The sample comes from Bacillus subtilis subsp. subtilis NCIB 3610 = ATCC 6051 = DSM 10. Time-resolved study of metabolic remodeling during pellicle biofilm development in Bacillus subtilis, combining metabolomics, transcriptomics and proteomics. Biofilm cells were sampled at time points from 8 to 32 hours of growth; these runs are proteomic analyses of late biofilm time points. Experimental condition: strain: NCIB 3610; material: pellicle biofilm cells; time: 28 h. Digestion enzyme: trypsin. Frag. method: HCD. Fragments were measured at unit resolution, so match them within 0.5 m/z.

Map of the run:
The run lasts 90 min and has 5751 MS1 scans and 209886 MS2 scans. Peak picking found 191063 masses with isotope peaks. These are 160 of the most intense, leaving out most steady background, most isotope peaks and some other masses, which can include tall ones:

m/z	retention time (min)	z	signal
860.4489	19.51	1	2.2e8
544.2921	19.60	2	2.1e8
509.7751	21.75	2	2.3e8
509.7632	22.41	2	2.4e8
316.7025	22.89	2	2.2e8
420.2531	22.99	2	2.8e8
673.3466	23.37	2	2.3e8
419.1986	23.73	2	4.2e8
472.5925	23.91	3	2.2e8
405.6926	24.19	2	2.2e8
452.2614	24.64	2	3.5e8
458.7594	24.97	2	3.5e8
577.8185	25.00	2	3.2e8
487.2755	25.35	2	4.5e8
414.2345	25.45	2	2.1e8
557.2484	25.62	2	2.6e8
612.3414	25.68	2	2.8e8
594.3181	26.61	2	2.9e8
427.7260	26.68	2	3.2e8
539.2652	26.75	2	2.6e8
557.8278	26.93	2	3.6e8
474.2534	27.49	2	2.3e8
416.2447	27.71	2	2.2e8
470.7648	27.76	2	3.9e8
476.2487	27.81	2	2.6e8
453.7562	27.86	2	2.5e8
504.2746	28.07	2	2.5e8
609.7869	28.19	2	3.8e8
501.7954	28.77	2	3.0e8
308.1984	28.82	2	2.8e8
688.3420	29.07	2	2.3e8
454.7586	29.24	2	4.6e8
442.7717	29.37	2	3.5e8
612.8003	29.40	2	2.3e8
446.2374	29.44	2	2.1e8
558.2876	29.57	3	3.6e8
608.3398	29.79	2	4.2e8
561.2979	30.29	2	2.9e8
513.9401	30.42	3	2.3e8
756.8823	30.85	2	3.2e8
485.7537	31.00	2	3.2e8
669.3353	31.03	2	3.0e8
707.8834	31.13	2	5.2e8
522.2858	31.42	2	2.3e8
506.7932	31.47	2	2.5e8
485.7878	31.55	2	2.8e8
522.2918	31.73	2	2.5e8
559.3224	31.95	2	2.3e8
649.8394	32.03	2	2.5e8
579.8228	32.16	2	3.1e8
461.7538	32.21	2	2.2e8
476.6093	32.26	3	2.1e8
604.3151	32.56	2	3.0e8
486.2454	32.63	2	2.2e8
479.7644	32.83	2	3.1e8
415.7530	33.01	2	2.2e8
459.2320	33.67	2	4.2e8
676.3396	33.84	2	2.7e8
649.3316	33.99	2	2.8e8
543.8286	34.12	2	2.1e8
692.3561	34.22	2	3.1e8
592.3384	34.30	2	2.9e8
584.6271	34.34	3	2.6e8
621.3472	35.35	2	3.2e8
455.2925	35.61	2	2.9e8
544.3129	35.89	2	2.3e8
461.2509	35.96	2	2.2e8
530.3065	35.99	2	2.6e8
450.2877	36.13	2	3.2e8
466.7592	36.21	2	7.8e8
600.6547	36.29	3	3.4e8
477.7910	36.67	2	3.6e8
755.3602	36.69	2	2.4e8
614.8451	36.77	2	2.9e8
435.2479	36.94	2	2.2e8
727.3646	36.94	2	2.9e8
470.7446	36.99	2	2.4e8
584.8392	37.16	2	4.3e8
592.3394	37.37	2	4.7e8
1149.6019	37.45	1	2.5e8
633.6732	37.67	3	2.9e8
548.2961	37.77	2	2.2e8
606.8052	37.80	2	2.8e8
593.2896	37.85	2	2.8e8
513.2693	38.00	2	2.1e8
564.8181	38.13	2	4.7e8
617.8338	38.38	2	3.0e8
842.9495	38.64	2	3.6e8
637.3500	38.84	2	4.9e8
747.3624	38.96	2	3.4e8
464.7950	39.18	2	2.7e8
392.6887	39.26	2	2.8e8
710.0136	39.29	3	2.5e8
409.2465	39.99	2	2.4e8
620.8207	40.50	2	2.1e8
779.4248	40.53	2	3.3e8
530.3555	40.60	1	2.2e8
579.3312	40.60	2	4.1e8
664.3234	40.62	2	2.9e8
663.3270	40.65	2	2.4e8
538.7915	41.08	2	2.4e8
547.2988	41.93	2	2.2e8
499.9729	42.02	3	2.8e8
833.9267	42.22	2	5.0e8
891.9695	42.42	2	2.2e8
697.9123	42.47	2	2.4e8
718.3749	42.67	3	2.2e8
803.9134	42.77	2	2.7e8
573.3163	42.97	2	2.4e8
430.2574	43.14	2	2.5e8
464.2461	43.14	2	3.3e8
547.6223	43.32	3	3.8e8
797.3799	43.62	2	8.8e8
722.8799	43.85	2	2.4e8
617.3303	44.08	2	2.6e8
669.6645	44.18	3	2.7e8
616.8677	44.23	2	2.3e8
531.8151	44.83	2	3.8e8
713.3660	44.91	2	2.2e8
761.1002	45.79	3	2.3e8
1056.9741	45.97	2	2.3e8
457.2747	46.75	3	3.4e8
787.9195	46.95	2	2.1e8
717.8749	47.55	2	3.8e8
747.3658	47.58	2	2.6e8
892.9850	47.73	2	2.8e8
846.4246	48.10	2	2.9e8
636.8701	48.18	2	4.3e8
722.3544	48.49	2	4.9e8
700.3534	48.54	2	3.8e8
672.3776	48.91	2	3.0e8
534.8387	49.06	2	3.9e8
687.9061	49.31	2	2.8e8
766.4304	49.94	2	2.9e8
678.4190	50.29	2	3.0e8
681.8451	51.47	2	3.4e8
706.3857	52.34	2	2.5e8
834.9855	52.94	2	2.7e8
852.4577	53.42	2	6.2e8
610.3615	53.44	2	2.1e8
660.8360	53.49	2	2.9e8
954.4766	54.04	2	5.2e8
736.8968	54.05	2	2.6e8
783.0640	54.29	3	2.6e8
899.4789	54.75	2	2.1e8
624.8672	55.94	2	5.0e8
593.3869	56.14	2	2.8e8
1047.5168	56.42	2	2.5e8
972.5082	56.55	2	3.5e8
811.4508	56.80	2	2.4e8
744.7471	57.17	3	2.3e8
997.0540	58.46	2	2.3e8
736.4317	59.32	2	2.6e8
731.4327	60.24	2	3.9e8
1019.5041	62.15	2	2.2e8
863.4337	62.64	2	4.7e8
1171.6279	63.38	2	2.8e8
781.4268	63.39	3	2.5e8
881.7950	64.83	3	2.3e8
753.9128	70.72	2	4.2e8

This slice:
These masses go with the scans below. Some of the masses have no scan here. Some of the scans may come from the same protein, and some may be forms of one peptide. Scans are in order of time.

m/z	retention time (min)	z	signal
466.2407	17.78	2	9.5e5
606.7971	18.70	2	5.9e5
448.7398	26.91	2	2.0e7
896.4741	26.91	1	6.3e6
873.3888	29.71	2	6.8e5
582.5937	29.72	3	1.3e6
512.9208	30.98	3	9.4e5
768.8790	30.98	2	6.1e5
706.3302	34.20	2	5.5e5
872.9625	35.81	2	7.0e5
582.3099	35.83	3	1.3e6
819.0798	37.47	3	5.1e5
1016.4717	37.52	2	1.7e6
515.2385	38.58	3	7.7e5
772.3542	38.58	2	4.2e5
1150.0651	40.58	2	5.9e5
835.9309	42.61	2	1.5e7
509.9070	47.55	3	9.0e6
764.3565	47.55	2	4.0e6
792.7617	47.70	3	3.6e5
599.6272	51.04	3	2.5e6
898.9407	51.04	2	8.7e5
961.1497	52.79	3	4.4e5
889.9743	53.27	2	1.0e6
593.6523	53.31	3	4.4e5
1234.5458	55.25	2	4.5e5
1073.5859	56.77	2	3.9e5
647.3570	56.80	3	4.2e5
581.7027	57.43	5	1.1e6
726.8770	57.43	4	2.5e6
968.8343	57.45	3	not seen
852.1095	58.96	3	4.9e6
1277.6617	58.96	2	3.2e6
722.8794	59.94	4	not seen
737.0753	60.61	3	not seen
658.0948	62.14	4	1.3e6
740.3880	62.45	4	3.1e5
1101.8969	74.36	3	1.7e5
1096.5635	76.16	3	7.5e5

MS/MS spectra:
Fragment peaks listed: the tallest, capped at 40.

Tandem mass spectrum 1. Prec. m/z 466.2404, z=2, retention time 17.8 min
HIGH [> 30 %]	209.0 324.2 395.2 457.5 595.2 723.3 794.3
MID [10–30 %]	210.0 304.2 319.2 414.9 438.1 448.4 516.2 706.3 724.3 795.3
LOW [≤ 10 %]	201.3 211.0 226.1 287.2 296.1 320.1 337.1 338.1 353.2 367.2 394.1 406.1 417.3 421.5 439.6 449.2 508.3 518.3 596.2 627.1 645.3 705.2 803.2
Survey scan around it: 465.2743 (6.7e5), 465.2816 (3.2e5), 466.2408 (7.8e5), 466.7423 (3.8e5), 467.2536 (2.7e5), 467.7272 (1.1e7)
Candidates:
1) HAQSIGYR	0.99
Source protein: Putative acetyltransferase YjbC (yjbC, O31601)
Assignments:
  338.1 y2
  395.2 y3
  508.3 y4
  595.2 y5
  723.3 y6
  794.3 y7
  209.0 b2
  337.1 b3
  706.3 y6-NH3
  353.2 y6-H2O++
  319.2 b3-H2O
  406.1 b4-H2O
  457.5 prec-H2O++
  596.2 y5 isotope
  724.3 y6 isotope
  795.3 y7 isotope

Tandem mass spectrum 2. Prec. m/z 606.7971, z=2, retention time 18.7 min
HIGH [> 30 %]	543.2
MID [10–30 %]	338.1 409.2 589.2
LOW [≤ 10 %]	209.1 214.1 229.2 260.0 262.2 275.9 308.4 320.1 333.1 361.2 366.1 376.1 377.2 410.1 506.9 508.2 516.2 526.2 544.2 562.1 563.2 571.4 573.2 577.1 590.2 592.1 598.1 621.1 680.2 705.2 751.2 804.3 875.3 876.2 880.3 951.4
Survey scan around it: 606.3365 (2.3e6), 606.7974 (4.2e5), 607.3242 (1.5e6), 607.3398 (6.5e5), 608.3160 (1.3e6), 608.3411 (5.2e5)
Candidates:
1) AEHAVLSGDAKD	0.99
Source protein: Dipeptide transport ATP-binding protein DppD (dppD, P26905)
Assignments:
  262.2 y2
  333.1 y3
  592.1 y6
  705.2 y7
  804.3 y8
  875.3 y9
  506.9 y10++
  571.4 y11++
  338.1 b3
  409.2 b4
  508.2 b5
  621.1 b6
  880.3 b9
  951.4 b10
  320.1 b3-H2O
  410.1 b4 isotope
  876.2 y9 isotope

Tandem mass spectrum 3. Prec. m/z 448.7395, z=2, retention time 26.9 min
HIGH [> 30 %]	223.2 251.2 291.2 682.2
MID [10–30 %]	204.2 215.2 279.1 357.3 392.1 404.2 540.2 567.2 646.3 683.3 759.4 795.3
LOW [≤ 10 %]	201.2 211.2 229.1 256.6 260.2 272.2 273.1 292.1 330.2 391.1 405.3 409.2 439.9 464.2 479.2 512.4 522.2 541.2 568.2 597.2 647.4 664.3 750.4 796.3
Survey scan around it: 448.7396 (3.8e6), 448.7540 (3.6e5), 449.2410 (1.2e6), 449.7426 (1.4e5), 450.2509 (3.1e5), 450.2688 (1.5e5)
Candidates:
1) TLDYISGK	0.99
Source protein: Phosphate import ATP-binding protein PstB 1 (pstB1, P46342)
Assignments:
  204.2 y2
  291.2 y3
  404.2 y4
  567.2 y5
  682.2 y6
  795.3 y7
  215.2 b2
  330.2 b3
  750.4 b7
  273.1 y3-H2O
  664.3 y6-H2O
  439.9 prec-H2O++
  405.3 y4 isotope
  568.2 y5 isotope
  683.3 y6 isotope
  796.3 y7 isotope

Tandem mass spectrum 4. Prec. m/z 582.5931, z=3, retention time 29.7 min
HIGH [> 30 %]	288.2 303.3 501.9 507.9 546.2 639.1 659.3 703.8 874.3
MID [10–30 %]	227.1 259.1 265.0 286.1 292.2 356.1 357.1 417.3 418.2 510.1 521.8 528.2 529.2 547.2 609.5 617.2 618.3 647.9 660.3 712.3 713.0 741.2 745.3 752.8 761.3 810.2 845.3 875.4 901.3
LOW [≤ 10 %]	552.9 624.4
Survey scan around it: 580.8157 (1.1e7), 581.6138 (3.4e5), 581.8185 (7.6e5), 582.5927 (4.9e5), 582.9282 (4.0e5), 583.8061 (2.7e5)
Candidates:
1) SDSHTVNC(cam)WLQDQR	0.99
Source protein: Dipeptide transport ATP-binding protein DppD (dppD, P26905)
Assignments:
  303.3 y2
  418.2 y3
  546.2 y4
  659.3 y5
  845.3 y6
  528.2 b5
  741.2 b7
  901.3 b8
  547.2 y4 isotope

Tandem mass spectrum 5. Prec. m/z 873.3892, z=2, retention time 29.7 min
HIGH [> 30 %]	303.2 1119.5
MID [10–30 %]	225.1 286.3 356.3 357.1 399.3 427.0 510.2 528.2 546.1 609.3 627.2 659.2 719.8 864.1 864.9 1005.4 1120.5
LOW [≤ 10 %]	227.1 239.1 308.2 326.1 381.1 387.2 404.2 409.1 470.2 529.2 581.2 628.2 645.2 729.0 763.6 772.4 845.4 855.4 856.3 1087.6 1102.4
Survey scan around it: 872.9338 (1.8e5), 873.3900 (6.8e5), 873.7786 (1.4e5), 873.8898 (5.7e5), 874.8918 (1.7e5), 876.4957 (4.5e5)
Same neutral mass as scan 4, in a different charge state and at about the same time. Recurring here: that scan's b5, y2, y4, y5 and y6.
Candidates:
1) SDSHTVNC(cam)WLQDQR	0.99
Source protein: Dipeptide transport ATP-binding protein DppD (dppD, P26905)
Assignments:
  303.2 y2
  546.1 y4
  659.2 y5
  845.4 y6
  1005.4 y7
  1119.5 y8
  729.0 y11++
  772.4 y12++
  427.0 b4
  528.2 b5
  627.2 b6
  1102.4 y8-NH3
  409.1 b4-H2O
  510.2 b5-H2O
  609.3 b6-H2O
  864.1 prec-H2O++
  628.2 b6 isotope
  1120.5 y8 isotope

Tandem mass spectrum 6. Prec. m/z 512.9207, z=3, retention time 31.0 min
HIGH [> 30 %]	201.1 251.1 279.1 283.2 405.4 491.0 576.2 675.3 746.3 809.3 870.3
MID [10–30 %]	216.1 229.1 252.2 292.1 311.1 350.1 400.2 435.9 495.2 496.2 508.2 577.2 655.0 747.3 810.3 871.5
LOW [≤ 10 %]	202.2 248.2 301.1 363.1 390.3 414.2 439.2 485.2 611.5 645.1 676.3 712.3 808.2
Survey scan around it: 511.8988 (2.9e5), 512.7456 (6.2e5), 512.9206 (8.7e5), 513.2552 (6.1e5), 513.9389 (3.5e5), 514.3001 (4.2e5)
Candidates:
1) DIFYQPQHPYTK	0.90
Source protein: Dipeptide transport ATP-binding protein DppD (dppD, P26905)
Assignments:
  248.2 y2
  508.2 y4
  870.3 y7
  435.9 y7++
  655.0 y10++
  229.1 b2
  201.1 a2
  645.1 y5 or b10++
  871.5 y7 isotope

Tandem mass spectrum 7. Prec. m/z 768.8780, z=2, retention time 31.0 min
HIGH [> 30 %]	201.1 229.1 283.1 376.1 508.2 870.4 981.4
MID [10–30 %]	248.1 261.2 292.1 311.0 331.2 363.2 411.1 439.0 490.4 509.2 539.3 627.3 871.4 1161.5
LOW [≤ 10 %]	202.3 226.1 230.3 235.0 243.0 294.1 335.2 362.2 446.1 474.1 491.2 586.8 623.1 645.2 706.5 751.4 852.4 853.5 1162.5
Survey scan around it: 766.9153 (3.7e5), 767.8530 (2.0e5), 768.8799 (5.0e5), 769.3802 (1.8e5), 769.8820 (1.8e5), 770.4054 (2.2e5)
The same neutral mass as scan 6, in a different charge state and at about the same time. The peaks in common include scan 6's b2, y2, y4 and y7.
Candidates:
1) DIFYQPQHPYTK	0.99
Source protein: Dipeptide transport ATP-binding protein DppD (dppD, P26905)
Assignments:
  248.1 y2
  411.1 y3
  508.2 y4
  645.2 y5
  870.4 y7
  1161.5 y9
  229.1 b2
  376.1 b3
  539.3 b4
  627.3 y5-H2O
  852.4 y7-H2O
  853.5 y7-NH3
  981.4 y8-NH3
  201.1 a2
  509.2 y4 isotope
  871.4 y7 isotope
  1162.5 y9 isotope

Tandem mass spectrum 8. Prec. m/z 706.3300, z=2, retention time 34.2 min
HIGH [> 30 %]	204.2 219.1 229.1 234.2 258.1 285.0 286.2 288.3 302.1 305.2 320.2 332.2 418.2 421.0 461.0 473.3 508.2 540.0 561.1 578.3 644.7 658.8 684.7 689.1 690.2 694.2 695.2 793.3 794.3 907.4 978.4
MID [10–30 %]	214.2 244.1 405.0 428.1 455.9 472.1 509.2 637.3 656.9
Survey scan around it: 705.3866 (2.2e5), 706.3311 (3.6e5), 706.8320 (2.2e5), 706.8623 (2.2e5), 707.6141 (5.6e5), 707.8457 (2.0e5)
Candidates:
1) GETFAIVGESGC(cam)GK	0.99
Source protein: Dipeptide transport ATP-binding protein DppD (dppD, P26905)
Assignments:
  204.2 y2
  421.0 y4
  508.2 y5
  637.3 y6
  694.2 y7
  793.3 y8
  288.3 b3

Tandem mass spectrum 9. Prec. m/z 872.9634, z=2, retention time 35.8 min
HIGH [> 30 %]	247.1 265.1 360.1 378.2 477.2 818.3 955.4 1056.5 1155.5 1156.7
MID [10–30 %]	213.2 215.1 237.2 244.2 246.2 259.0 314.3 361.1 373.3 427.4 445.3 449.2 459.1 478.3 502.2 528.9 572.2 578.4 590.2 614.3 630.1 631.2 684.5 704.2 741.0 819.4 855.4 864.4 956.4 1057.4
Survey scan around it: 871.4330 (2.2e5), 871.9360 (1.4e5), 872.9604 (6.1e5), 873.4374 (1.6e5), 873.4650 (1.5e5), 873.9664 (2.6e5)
Candidates:
1) YTIVIVTHNMQQAAR	0.99
Source protein: Phosphate import ATP-binding protein PstB 1 (pstB1, P46342)
Assignments:
  246.2 y2
  445.3 y4
  704.2 y6
  818.3 y7
  955.4 y8
  1056.5 y9
  528.9 y9++
  1155.5 y10
  578.4 y10++
  684.5 y12++
  741.0 y13++
  265.1 b2
  378.2 b3
  477.2 b4
  590.2 b5
  247.1 b2-H2O
  360.1 b3-H2O
  459.1 b4-H2O
  237.2 a2
  449.2 a4
  361.1 b3-H2O isotope
  478.3 b4 isotope
  819.4 y7 isotope
  956.4 y8 isotope
  1057.4 y9 isotope

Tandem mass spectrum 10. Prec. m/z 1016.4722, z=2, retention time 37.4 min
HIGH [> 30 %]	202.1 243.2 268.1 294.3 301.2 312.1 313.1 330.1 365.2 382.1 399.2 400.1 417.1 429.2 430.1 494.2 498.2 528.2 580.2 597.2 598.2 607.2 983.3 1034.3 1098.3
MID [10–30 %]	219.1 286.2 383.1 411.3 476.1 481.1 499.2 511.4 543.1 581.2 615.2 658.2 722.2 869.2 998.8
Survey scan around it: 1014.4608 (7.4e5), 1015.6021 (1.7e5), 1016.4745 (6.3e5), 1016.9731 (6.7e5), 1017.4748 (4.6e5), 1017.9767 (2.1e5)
Candidates:
1) VVSNQSVGYDNFDIEAM(ox)K	0.99
Source protein: Probable 2-ketogluconate reductase (yvcT, O32264)
Assignments:
  294.3 y2
  365.2 y3
  494.2 y4
  607.2 y5
  722.2 y6
  869.2 y7
  983.3 y8
  1098.3 y9
  286.2 b3
  528.2 b5
  615.2 b6
  476.1 y4-H2O
  268.1 b3-H2O
  382.1 b4-H2O
  511.4 b5-NH3
  597.2 b6-H2O

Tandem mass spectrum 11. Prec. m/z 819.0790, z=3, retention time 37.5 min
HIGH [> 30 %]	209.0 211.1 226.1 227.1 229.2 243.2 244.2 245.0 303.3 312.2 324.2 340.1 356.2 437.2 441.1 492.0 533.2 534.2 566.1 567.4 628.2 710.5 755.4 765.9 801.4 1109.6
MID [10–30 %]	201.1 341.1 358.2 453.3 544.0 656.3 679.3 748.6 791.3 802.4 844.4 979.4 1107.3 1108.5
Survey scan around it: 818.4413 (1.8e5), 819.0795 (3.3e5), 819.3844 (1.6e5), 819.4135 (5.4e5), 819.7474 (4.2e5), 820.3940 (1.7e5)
Candidates:
1) NKPILLEVEPVDEDDTDTEKR	0.99
Source protein: Putative acetyltransferase YjbC (yjbC, O31601)
Assignments:
  303.3 y2
  533.2 y4
  979.4 y8
  1108.5 y9
  710.5 y12++
  1107.3 y19++
  243.2 b2
  340.1 b3
  453.3 b4
  679.3 b6
  567.4 b10++
  544.0 y14-H2O+++
  791.3 b7-NH3
  312.2 a3

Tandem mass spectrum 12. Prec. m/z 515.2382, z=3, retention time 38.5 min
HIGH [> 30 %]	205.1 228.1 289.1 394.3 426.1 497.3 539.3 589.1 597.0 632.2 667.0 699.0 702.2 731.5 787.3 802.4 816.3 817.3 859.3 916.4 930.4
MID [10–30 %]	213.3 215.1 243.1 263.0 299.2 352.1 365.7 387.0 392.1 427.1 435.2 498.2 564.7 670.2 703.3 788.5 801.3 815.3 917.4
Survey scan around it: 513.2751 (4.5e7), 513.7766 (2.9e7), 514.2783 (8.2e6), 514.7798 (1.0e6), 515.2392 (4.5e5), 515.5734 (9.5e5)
Candidates:
1) FGFDM(ox)EVLYHNR	0.99
Source protein: Probable 2-ketogluconate reductase (yvcT, O32264)
Assignments:
  289.1 y2
  426.1 y3
  589.1 y4
  702.2 y5
  801.3 y6
  930.4 y7
  539.3 y8++
  597.0 y9++
  670.2 y10++
  699.0 y11++
  205.1 b2
  352.1 b3
  427.1 y3 isotope
  703.3 y5 isotope

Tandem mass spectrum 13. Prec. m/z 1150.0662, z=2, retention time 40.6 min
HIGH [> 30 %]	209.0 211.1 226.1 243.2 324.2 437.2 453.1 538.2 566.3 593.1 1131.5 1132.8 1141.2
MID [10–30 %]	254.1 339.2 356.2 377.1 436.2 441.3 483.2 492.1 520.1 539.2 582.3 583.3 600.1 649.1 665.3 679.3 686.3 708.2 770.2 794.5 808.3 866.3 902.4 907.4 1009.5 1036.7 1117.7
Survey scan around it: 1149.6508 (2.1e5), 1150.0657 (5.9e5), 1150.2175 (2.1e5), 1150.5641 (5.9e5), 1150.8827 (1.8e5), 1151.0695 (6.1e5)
Against scan 11, this peptide measures about 156.10 Da lighter. The peaks in common include that scan's b2, b4 and b6. Moved by the same mass: that scan's y4 to 377.1 (y3 here).
Candidates:
1) NKPILLEVEPVDEDDTDTEK	0.99
Source protein: Putative acetyltransferase YjbC (yjbC, O31601)
Assignments:
  377.1 y3
  492.1 y4
  593.1 y5
  708.2 y6
  243.2 b2
  453.1 b4
  566.3 b5
  679.3 b6
  808.3 b7
  907.4 b8
  1036.7 b9
  226.1 b2-NH3
  436.2 b4-NH3
  538.2 a5
  1141.2 prec-H2O++

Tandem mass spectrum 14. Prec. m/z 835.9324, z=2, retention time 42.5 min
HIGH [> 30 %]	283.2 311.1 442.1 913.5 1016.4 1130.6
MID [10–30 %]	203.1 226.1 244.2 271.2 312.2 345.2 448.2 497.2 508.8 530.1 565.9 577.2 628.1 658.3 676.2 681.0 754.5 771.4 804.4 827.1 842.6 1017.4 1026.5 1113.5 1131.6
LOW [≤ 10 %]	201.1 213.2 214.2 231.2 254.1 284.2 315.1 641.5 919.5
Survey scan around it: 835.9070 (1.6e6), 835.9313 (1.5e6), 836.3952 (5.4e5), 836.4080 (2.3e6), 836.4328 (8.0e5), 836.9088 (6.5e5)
Candidates:
1) QAAENMLAAIQGQTPK	0.50
2) QAAENMIAAIQGQTPK	0.50
Mass alone cannot separate the I and L versions.
Source protein: Probable 2-ketogluconate reductase (yvcT, O32264)
Assignments for the first candidate:
  244.2 y2
  345.2 y3
  530.1 y5
  658.3 y6
  771.4 y7
  842.6 y8
  913.5 y9
  1026.5 y10
  271.2 b3
  226.1 y2-H2O
  254.1 b3-NH3
  497.2 b5-NH3
  628.1 b6-NH3
  827.1 prec-H2O++

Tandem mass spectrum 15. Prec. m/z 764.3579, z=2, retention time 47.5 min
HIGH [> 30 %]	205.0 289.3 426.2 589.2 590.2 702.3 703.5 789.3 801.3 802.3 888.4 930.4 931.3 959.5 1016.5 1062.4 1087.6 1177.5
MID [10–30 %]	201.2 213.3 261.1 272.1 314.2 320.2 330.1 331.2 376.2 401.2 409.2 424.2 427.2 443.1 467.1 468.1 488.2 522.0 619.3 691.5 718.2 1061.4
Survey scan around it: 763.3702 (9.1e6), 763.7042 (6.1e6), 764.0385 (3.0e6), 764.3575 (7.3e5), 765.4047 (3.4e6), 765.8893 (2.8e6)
Relative to scan 12, this peptide measures about 15.99 Da lighter. Recurring here: that scan's b2, y2, y3, y4, y5, y6 and y7.
Candidates:
1) FGFDMEVLYHNR	0.99
Source protein: Probable 2-ketogluconate reductase (yvcT, O32264)
Assignments:
  289.3 y2
  426.2 y3
  589.2 y4
  702.3 y5
  801.3 y6
  401.2 y6++
  930.4 y7
  1061.4 y8
  205.0 b2
  467.1 b4
  272.1 y2-NH3
  590.2 y4 isotope

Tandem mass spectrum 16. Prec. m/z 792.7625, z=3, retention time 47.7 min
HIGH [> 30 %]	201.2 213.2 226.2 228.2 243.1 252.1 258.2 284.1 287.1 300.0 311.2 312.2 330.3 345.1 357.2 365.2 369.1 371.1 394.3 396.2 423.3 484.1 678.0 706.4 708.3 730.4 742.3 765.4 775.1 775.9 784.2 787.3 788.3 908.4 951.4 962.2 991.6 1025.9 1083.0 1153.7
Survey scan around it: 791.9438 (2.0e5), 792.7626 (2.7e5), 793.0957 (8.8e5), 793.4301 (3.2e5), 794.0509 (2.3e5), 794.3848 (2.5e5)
Candidates:
1) VLSVQNLHVSFTTYGGTVQAVR	0.90
Source protein: Dipeptide transport ATP-binding protein DppD (dppD, P26905)
Assignments:
  345.1 y3
  730.4 y7
  787.3 y8
  1083.0 y20++
  213.2 b2
  300.0 b3

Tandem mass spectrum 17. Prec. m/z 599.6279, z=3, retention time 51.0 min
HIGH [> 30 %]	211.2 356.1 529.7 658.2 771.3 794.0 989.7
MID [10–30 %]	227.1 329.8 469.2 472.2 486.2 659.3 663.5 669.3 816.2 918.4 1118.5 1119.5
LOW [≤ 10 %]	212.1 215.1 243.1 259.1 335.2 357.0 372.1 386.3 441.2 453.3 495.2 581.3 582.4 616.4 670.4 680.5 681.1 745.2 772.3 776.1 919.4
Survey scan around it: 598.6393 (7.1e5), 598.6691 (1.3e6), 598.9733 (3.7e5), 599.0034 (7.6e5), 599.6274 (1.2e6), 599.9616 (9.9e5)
Candidates:
1) PIPEEIEAFIGEHC(cam)R	0.99
Source protein: Probable 2-ketogluconate reductase (yvcT, O32264)
Assignments:
  335.2 y2
  472.2 y3
  658.2 y5
  329.8 y5++
  771.3 y6
  386.3 y6++
  918.4 y7
  495.2 y8++
  1118.5 y9
  616.4 y10++
  681.1 y11++
  745.2 y12++
  794.0 y13++
  529.7 y13+++
  211.2 b2
  663.5 b12++
  486.2 y8-H2O++
  659.3 y5 isotope
  772.3 y6 isotope
  919.4 y7 isotope
  1119.5 y9 isotope

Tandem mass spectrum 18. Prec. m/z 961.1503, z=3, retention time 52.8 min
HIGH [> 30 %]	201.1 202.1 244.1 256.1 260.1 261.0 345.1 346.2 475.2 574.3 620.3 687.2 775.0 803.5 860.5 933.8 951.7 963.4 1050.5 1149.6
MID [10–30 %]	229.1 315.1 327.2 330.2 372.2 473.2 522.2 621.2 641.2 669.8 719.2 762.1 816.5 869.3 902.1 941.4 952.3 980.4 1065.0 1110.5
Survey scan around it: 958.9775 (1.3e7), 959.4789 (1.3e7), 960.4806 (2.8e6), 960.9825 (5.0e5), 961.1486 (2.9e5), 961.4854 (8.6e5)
Candidates:
1) WGTVEEEALFGIDVHHQTLGIIGM(ox)GR	0.90
Source protein: Probable 2-ketogluconate reductase (yvcT, O32264)
Assignments:
  719.2 y7
  860.5 y16++
  574.3 y16+++
  244.1 b2
  345.1 b3
  1110.5 b20++
  816.5 b22+++
  327.2 b3-H2O
  902.1 b16-H2O++ or b8
  933.8 y17++ or y9

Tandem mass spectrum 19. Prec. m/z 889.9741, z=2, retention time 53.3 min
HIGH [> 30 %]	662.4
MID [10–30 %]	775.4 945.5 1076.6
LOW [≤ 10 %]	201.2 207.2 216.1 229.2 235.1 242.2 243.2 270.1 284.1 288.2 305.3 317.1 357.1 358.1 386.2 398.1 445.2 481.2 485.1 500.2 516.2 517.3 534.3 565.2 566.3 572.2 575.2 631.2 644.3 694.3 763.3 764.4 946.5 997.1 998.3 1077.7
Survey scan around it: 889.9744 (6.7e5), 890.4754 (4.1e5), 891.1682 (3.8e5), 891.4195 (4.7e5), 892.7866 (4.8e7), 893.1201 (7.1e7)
Candidates:
1) SVTSQSIMGLLPPYSAK	0.99
Source protein: Dipeptide transport ATP-binding protein DppD (dppD, P26905)
Assignments:
  305.3 y3
  565.2 y5
  662.4 y6
  775.4 y7
  945.5 y9
  1076.6 y10
  201.2 y2-NH3
  644.3 y6-H2O
  270.1 b3-H2O
  357.1 b4-H2O
  485.1 b5-H2O
  572.2 b6-H2O
  566.3 y5 isotope
  946.5 y9 isotope
  1077.7 y10 isotope

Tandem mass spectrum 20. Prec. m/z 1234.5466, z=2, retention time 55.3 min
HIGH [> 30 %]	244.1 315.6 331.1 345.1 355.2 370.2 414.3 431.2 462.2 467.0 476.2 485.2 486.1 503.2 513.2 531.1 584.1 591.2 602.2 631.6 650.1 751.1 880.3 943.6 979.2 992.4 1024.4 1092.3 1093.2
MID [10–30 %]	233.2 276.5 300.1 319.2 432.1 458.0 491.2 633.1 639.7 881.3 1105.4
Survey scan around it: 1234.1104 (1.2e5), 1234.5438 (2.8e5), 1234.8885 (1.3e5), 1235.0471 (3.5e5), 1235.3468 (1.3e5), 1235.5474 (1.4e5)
Candidates:
1) VSDQTAFFYMGELVEC(cam)DNTNK	0.90
Source protein: Phosphate import ATP-binding protein PstB 1 (pstB1, P46342)
Assignments:
  476.2 y4
  591.2 y5
  751.1 y6
  880.3 y7
  979.2 y8
  1092.3 y9
  639.7 y11++
  531.1 b5
  602.2 b6
  458.0 y4-H2O
  513.2 b5-H2O
  584.1 b6-H2O
  881.3 y7 isotope
  1093.2 y9 isotope

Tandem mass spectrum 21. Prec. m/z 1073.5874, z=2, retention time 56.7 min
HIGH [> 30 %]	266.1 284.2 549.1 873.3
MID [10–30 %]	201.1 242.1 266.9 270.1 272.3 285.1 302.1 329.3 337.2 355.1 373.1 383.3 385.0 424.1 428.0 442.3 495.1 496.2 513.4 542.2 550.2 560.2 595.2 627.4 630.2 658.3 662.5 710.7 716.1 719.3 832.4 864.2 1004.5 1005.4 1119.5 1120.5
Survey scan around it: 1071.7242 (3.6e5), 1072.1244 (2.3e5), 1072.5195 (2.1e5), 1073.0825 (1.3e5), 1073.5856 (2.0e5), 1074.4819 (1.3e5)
Candidates:
1) ISTVPSGSLALDTALGIGGYPR selected as M+1	0.90
Source protein: Protein RecA (recA, P16971)
Assignments:
  549.1 y5
  719.3 y7
  832.4 y8
  1004.5 y10
  1119.5 y11
  560.2 y11++
  873.3 y18++
  201.1 b2
  302.1 b3
  284.2 b3-H2O
  383.3 b4-H2O
  373.1 a4
  550.2 y5 isotope

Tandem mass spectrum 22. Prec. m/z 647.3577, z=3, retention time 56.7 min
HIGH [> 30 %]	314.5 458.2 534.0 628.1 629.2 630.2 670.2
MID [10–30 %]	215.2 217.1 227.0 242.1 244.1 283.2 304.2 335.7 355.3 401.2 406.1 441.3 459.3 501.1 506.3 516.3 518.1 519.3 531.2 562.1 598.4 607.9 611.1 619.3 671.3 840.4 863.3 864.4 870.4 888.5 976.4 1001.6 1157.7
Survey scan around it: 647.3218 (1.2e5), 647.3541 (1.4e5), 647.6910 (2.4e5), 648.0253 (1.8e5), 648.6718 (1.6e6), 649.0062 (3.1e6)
Candidates:
1) KEVLSMLSLVGIPDPGER	0.90
Source protein: Dipeptide transport ATP-binding protein DppD (dppD, P26905)
Assignments:
  304.2 y2
  458.2 y4
  670.2 y6
  840.4 y8
  401.2 b7++
  888.5 b8
  1001.6 b9
  501.1 b9++
  1157.7 b11
  441.3 y4-NH3
  335.7 y6++ or b6-H2O++
  459.3 y4 isotope

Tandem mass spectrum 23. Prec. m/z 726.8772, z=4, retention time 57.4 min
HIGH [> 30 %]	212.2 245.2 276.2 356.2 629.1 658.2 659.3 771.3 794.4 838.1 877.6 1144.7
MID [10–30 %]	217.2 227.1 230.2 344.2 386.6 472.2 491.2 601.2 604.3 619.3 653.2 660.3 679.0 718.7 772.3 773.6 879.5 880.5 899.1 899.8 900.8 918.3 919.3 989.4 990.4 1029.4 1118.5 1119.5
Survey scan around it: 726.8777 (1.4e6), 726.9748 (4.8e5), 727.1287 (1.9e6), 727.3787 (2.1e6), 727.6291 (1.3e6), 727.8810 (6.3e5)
Against scan 17, this peptide measures about 1107.62 Da heavier. The peaks in common include that scan's y3, y5, y6, y7 and y9.
Candidates:
1) M(ox)KPFVFITKPIPEEIEAFIGEHC(cam)R	0.99
Source protein: a variant or close relative of Probable 2-ketogluconate reductase (yvcT, O32264)
Assignments:
  472.2 y3
  601.2 y4
  658.2 y5
  771.3 y6
  918.3 y7
  989.4 y8
  1118.5 y9
  899.1 y15++
  276.2 b2
  619.3 b5
  879.5 b7
  356.2 b3-NH3
  491.2 b8++ or y12-H2O+++
  659.3 y5 isotope
  772.3 y6 isotope
  990.4 y8 isotope

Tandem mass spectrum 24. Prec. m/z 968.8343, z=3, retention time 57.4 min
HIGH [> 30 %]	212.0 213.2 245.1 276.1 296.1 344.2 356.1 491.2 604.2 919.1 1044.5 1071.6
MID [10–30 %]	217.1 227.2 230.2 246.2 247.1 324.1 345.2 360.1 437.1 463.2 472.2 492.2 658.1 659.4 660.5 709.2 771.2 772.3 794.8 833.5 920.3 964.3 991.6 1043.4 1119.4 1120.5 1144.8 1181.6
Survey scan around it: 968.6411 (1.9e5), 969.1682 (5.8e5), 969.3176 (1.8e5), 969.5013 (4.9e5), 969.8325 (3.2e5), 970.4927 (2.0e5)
Same neutral mass as scan 23, at another charge and at about the same time. Shared peaks include that scan's b2, y3, y5 and y6.
Candidates:
1) M(ox)KPFVFITKPIPEEIEAFIGEHC(cam)R	0.90
Source protein: a variant or close relative of Probable 2-ketogluconate reductase (yvcT, O32264)
Assignments:
  472.2 y3
  658.1 y5
  771.2 y6
  276.1 b2
  356.1 b3-NH3

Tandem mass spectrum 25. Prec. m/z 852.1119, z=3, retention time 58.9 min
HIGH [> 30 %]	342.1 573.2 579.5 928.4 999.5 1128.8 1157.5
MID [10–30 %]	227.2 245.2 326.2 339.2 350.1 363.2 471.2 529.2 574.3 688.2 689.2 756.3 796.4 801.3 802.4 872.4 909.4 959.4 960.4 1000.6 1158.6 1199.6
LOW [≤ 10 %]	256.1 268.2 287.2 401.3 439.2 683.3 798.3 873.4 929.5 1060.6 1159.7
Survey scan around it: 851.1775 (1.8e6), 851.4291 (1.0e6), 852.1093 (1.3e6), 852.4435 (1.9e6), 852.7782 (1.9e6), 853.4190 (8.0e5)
Candidates:
1) ALATNPDILLMDEPTSALDPISTR	0.99
Source protein: Phosphate import ATP-binding protein PstB 1 (pstB1, P46342)
Assignments:
  363.2 y3
  573.2 y5
  287.2 y5++
  688.2 y6
  801.3 y7
  401.3 y7++
  872.4 y8
  959.4 y9
  1060.6 y10
  1157.5 y11
  579.5 y11++
  256.1 b3
  471.2 b5
  683.3 b7
  342.1 b7++
  796.4 b8
  909.4 b9
  798.3 b15++
  574.3 y5 isotope
  689.2 y6 isotope
  802.4 y7 isotope
  873.4 y8 isotope
  960.4 y9 isotope
  1158.6 y11 isotope

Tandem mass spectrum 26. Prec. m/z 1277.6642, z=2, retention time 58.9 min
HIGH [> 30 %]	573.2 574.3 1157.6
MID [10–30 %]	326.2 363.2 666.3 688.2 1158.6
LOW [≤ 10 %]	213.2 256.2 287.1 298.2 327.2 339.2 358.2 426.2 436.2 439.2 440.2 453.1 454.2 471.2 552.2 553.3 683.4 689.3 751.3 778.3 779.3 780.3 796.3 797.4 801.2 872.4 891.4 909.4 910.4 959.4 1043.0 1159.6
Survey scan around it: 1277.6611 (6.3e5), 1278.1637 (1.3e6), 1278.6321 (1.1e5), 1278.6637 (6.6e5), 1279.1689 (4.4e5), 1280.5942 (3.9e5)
The same neutral mass as scan 25, at another charge and at about the same time. Recurring here: scan 25's b9, y3, y5, y6, y7, y8, y9 and y11.
Candidates:
1) ALATNPDILLMDEPTSALDPISTR	0.99
Source protein: Phosphate import ATP-binding protein PstB 1 (pstB1, P46342)
Assignments:
  363.2 y3
  573.2 y5
  688.2 y6
  801.2 y7
  872.4 y8
  959.4 y9
  1157.6 y11
  256.2 b3
  471.2 b5
  683.4 b7
  796.3 b8
  909.4 b9
  339.2 b4-H2O
  453.1 b5-H2O
  666.3 b7-NH3
  778.3 b8-H2O
  779.3 b8-NH3
  891.4 b9-H2O
  574.3 y5 isotope
  689.3 y6 isotope
  797.4 b8 isotope
  910.4 b9 isotope
  1158.6 y11 isotope

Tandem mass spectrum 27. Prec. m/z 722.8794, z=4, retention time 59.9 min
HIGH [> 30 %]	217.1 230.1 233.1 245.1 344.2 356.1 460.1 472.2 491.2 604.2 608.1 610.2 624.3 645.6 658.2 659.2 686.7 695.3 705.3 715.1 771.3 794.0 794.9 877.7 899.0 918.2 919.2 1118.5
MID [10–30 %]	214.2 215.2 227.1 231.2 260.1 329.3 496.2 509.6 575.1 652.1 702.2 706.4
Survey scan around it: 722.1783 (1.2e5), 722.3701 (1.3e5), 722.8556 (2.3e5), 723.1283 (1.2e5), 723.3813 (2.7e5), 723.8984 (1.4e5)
Relative to scan 23, this peptide measures about 15.99 Da lighter. The peaks in common include that scan's y3, y5, y6, y7, y9 and y15++. Moved by the same mass: that scan's b2 to 260.1.
Candidates:
1) MKPFVFITKPIPEEIEAFIGEHC(cam)R	0.90
Source protein: a variant or close relative of Probable 2-ketogluconate reductase (yvcT, O32264)
Assignments:
  472.2 y3
  658.2 y5
  771.3 y6
  918.2 y7
  1118.5 y9
  794.0 y13++
  899.0 y15++
  260.1 b2
  652.1 b11++
  575.1 a5
  329.3 a3 or y5++
  659.2 y5 isotope

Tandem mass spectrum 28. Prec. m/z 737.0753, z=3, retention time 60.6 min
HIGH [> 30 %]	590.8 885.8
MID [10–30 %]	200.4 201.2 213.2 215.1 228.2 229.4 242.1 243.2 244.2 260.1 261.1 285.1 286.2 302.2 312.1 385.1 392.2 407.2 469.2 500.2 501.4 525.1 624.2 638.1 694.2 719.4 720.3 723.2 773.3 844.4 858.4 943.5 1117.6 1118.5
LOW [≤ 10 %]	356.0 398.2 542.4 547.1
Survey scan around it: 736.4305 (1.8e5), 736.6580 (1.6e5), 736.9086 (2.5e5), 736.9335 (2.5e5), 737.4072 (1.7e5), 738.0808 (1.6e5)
Candidates: none found

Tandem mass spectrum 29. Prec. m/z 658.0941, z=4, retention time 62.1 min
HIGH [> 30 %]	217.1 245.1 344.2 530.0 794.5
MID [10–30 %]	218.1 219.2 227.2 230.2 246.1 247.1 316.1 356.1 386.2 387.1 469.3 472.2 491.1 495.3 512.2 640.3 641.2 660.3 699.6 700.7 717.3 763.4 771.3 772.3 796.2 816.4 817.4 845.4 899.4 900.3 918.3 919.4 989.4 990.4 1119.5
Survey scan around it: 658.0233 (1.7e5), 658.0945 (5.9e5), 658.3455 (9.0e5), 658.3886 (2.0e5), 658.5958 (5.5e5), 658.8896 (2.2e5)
Relative to scan 27, the neutral mass is about 259.14 Da lighter. Recurring here: scan 27's y3, y6, y7 and y15++.
Candidates:
1) PFVFITKPIPEEIEAFIGEHC(cam)R	0.90
Source protein: Probable 2-ketogluconate reductase (yvcT, O32264)
Assignments:
  472.2 y3
  771.3 y6
  386.2 y6++
  918.3 y7
  989.4 y8
  495.3 y8++
  530.0 y13+++
  899.4 y15++
  245.1 b2
  344.2 b3
  640.3 y5-H2O
  816.4 b7-NH3
  217.1 a2
  316.1 a3
  817.4 b7-NH3 isotope
  919.4 y7 isotope

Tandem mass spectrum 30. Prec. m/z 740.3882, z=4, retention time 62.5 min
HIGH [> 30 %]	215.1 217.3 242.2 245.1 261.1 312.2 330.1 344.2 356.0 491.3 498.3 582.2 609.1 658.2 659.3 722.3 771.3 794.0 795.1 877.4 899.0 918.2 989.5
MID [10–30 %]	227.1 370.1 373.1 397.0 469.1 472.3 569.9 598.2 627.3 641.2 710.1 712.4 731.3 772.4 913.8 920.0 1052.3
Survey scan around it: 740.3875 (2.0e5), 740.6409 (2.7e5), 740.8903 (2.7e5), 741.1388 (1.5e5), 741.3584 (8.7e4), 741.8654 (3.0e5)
Candidates:
1) MKPFVFITK(but)PIPEEIEAFIGEHC(cam)R	0.15
2) MK(but)PFVFITKPIPEEIEAFIGEHC(cam)R	0.15
3) none of these	0.70
Localization is not certain.
Source protein: a variant or close relative of Probable 2-ketogluconate reductase (yvcT, O32264), if the peptide is right
Assignments for the first candidate:
  472.3 y3
  658.2 y5
  771.3 y6
  918.2 y7
  989.5 y8
  794.0 y13++
  899.0 y15++
  582.2 b9++
  641.2 y5-NH3
  659.3 y5 isotope
  772.4 y6 isotope

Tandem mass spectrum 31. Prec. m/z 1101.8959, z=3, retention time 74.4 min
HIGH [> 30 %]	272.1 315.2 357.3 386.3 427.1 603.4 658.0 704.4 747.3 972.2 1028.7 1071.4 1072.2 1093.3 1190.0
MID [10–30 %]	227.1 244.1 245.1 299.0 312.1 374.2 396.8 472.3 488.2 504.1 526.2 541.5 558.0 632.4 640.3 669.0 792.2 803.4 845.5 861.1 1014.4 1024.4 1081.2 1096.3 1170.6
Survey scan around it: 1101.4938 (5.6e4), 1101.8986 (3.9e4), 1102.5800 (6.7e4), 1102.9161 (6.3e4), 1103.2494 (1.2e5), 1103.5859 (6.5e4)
Candidates:
1) GADISM(ox)IFQDPMTALNPTLTVGDQLGEALLR	0.80
2) GADISMIFQDPM(ox)TALNPTLTVGDQLGEALLR	0.10
Localization is not certain.
Source protein: Dipeptide transport ATP-binding protein DppD (dppD, P26905)
Assignments for the first candidate:
  472.3 y4
  658.0 y6
  386.3 y7++
  1014.4 y9
  1071.4 y10
  1170.6 y11
  792.2 y15++
  244.1 b3
  357.3 b4
  704.4 b7
  861.1 b16++
  640.3 y6-H2O

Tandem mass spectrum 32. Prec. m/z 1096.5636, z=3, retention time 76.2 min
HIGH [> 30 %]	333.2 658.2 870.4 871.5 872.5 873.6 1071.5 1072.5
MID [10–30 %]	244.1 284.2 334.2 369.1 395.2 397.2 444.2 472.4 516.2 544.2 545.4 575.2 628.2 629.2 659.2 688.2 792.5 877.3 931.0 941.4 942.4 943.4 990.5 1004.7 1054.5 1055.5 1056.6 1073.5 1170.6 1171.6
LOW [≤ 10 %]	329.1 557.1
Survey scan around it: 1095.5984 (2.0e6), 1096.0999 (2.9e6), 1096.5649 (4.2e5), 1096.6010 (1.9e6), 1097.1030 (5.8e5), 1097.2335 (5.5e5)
Candidates:
1) GADISMIFQDPMTALNPTLTVGDQLGEALLR	0.90
Source protein: Dipeptide transport ATP-binding protein DppD (dppD, P26905)
Assignments:
  472.4 y4
  658.2 y6
  1071.5 y10
  1170.6 y11
  941.4 y18++
  244.1 b3
  444.2 b5
  575.2 b6
  688.2 b7
  1054.5 y10-NH3
  557.1 b6-H2O
  943.4 b18-H2O++
  329.1 a4
  1072.5 y10 isotope
  1171.6 y11 isotope

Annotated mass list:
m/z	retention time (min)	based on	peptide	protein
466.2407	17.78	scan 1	HAQSIGYR	yjbC
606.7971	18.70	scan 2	AEHAVLSGDAKD	dppD
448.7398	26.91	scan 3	TLDYISGK	pstB1
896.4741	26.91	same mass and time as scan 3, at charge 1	TLDYISGK	pstB1
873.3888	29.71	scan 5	SDSHTVNC(cam)WLQDQR	dppD
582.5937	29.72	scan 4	SDSHTVNC(cam)WLQDQR	dppD
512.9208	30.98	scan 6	DIFYQPQHPYTK	dppD
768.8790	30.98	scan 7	DIFYQPQHPYTK	dppD
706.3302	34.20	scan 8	GETFAIVGESGC(cam)GK	dppD
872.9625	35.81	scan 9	YTIVIVTHNMQQAAR	pstB1
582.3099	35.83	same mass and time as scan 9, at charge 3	YTIVIVTHNMQQAAR	pstB1
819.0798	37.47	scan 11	NKPILLEVEPVDEDDTDTEKR	yjbC
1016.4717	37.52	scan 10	VVSNQSVGYDNFDIEAM(ox)K	yvcT
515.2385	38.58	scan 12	FGFDM(ox)EVLYHNR	yvcT
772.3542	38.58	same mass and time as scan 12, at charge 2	FGFDM(ox)EVLYHNR	yvcT
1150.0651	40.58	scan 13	NKPILLEVEPVDEDDTDTEK	yjbC
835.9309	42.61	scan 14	QAAENMLAAIQGQTPK (I or L uncertain)	yvcT
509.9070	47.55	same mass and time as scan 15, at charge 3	FGFDMEVLYHNR	yvcT
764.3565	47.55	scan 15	FGFDMEVLYHNR	yvcT
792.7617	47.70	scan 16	VLSVQNLHVSFTTYGGTVQAVR	dppD
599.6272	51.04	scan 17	PIPEEIEAFIGEHC(cam)R	yvcT
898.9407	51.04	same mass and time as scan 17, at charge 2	PIPEEIEAFIGEHC(cam)R	yvcT
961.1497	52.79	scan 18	WGTVEEEALFGIDVHHQTLGIIGM(ox)GR	yvcT
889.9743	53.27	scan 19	SVTSQSIMGLLPPYSAK	dppD
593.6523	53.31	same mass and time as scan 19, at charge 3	SVTSQSIMGLLPPYSAK	dppD
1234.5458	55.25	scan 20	VSDQTAFFYMGELVEC(cam)DNTNK	pstB1
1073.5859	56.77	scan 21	ISTVPSGSLALDTALGIGGYPR selected as M+1	recA
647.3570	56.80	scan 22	KEVLSMLSLVGIPDPGER	dppD
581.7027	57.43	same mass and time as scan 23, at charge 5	M(ox)KPFVFITKPIPEEIEAFIGEHC(cam)R	a variant or close relative of yvcT
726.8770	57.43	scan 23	M(ox)KPFVFITKPIPEEIEAFIGEHC(cam)R	a variant or close relative of yvcT
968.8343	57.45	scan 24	M(ox)KPFVFITKPIPEEIEAFIGEHC(cam)R	a variant or close relative of yvcT
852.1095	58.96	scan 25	ALATNPDILLMDEPTSALDPISTR	pstB1
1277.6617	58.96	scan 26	ALATNPDILLMDEPTSALDPISTR	pstB1
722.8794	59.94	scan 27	MKPFVFITKPIPEEIEAFIGEHC(cam)R	a variant or close relative of yvcT
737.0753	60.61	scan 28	not assigned	-
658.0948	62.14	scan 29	PFVFITKPIPEEIEAFIGEHC(cam)R	yvcT
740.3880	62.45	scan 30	MKPFVFITK(but)PIPEEIEAFIGEHC(cam)R (only a guess)	a variant or close relative of yvcT, if the peptide is right
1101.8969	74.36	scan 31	GADISM(ox)IFQDPMTALNPTLTVGDQLGEALLR (site uncertain)	dppD
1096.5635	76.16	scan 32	GADISMIFQDPMTALNPTLTVGDQLGEALLR	dppD

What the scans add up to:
- Scans 1, 11 and 13: 3 peptides of Putative acetyltransferase YjbC (yjbC, O31601). These scans cover residues 80-100 and 111-118 of its 192 residues.
- Scans 2, 4, 5, 6, 7, 8, 16, 19, 22, 31 and 32: 8 peptides of Dipeptide transport ATP-binding protein DppD (dppD, P26905). These scans cover residues 4-25, 34-64, 90-120, 131-148, 242-253 and 310-335 of its 335 residues.
- Scans 3, 9, 20, 25 and 26: 4 peptides of Phosphate import ATP-binding protein PstB 1 (pstB1, P46342). These scans cover residues 170-193, 206-241 and 251-258 of its 260 residues.
- Scans 10, 12, 14, 15, 17, 18, 23, 24, 27 and 29: 7 peptides of Probable 2-ketogluconate reductase (yvcT, O32264) or of its close relatives. Scan 30 may belong here too.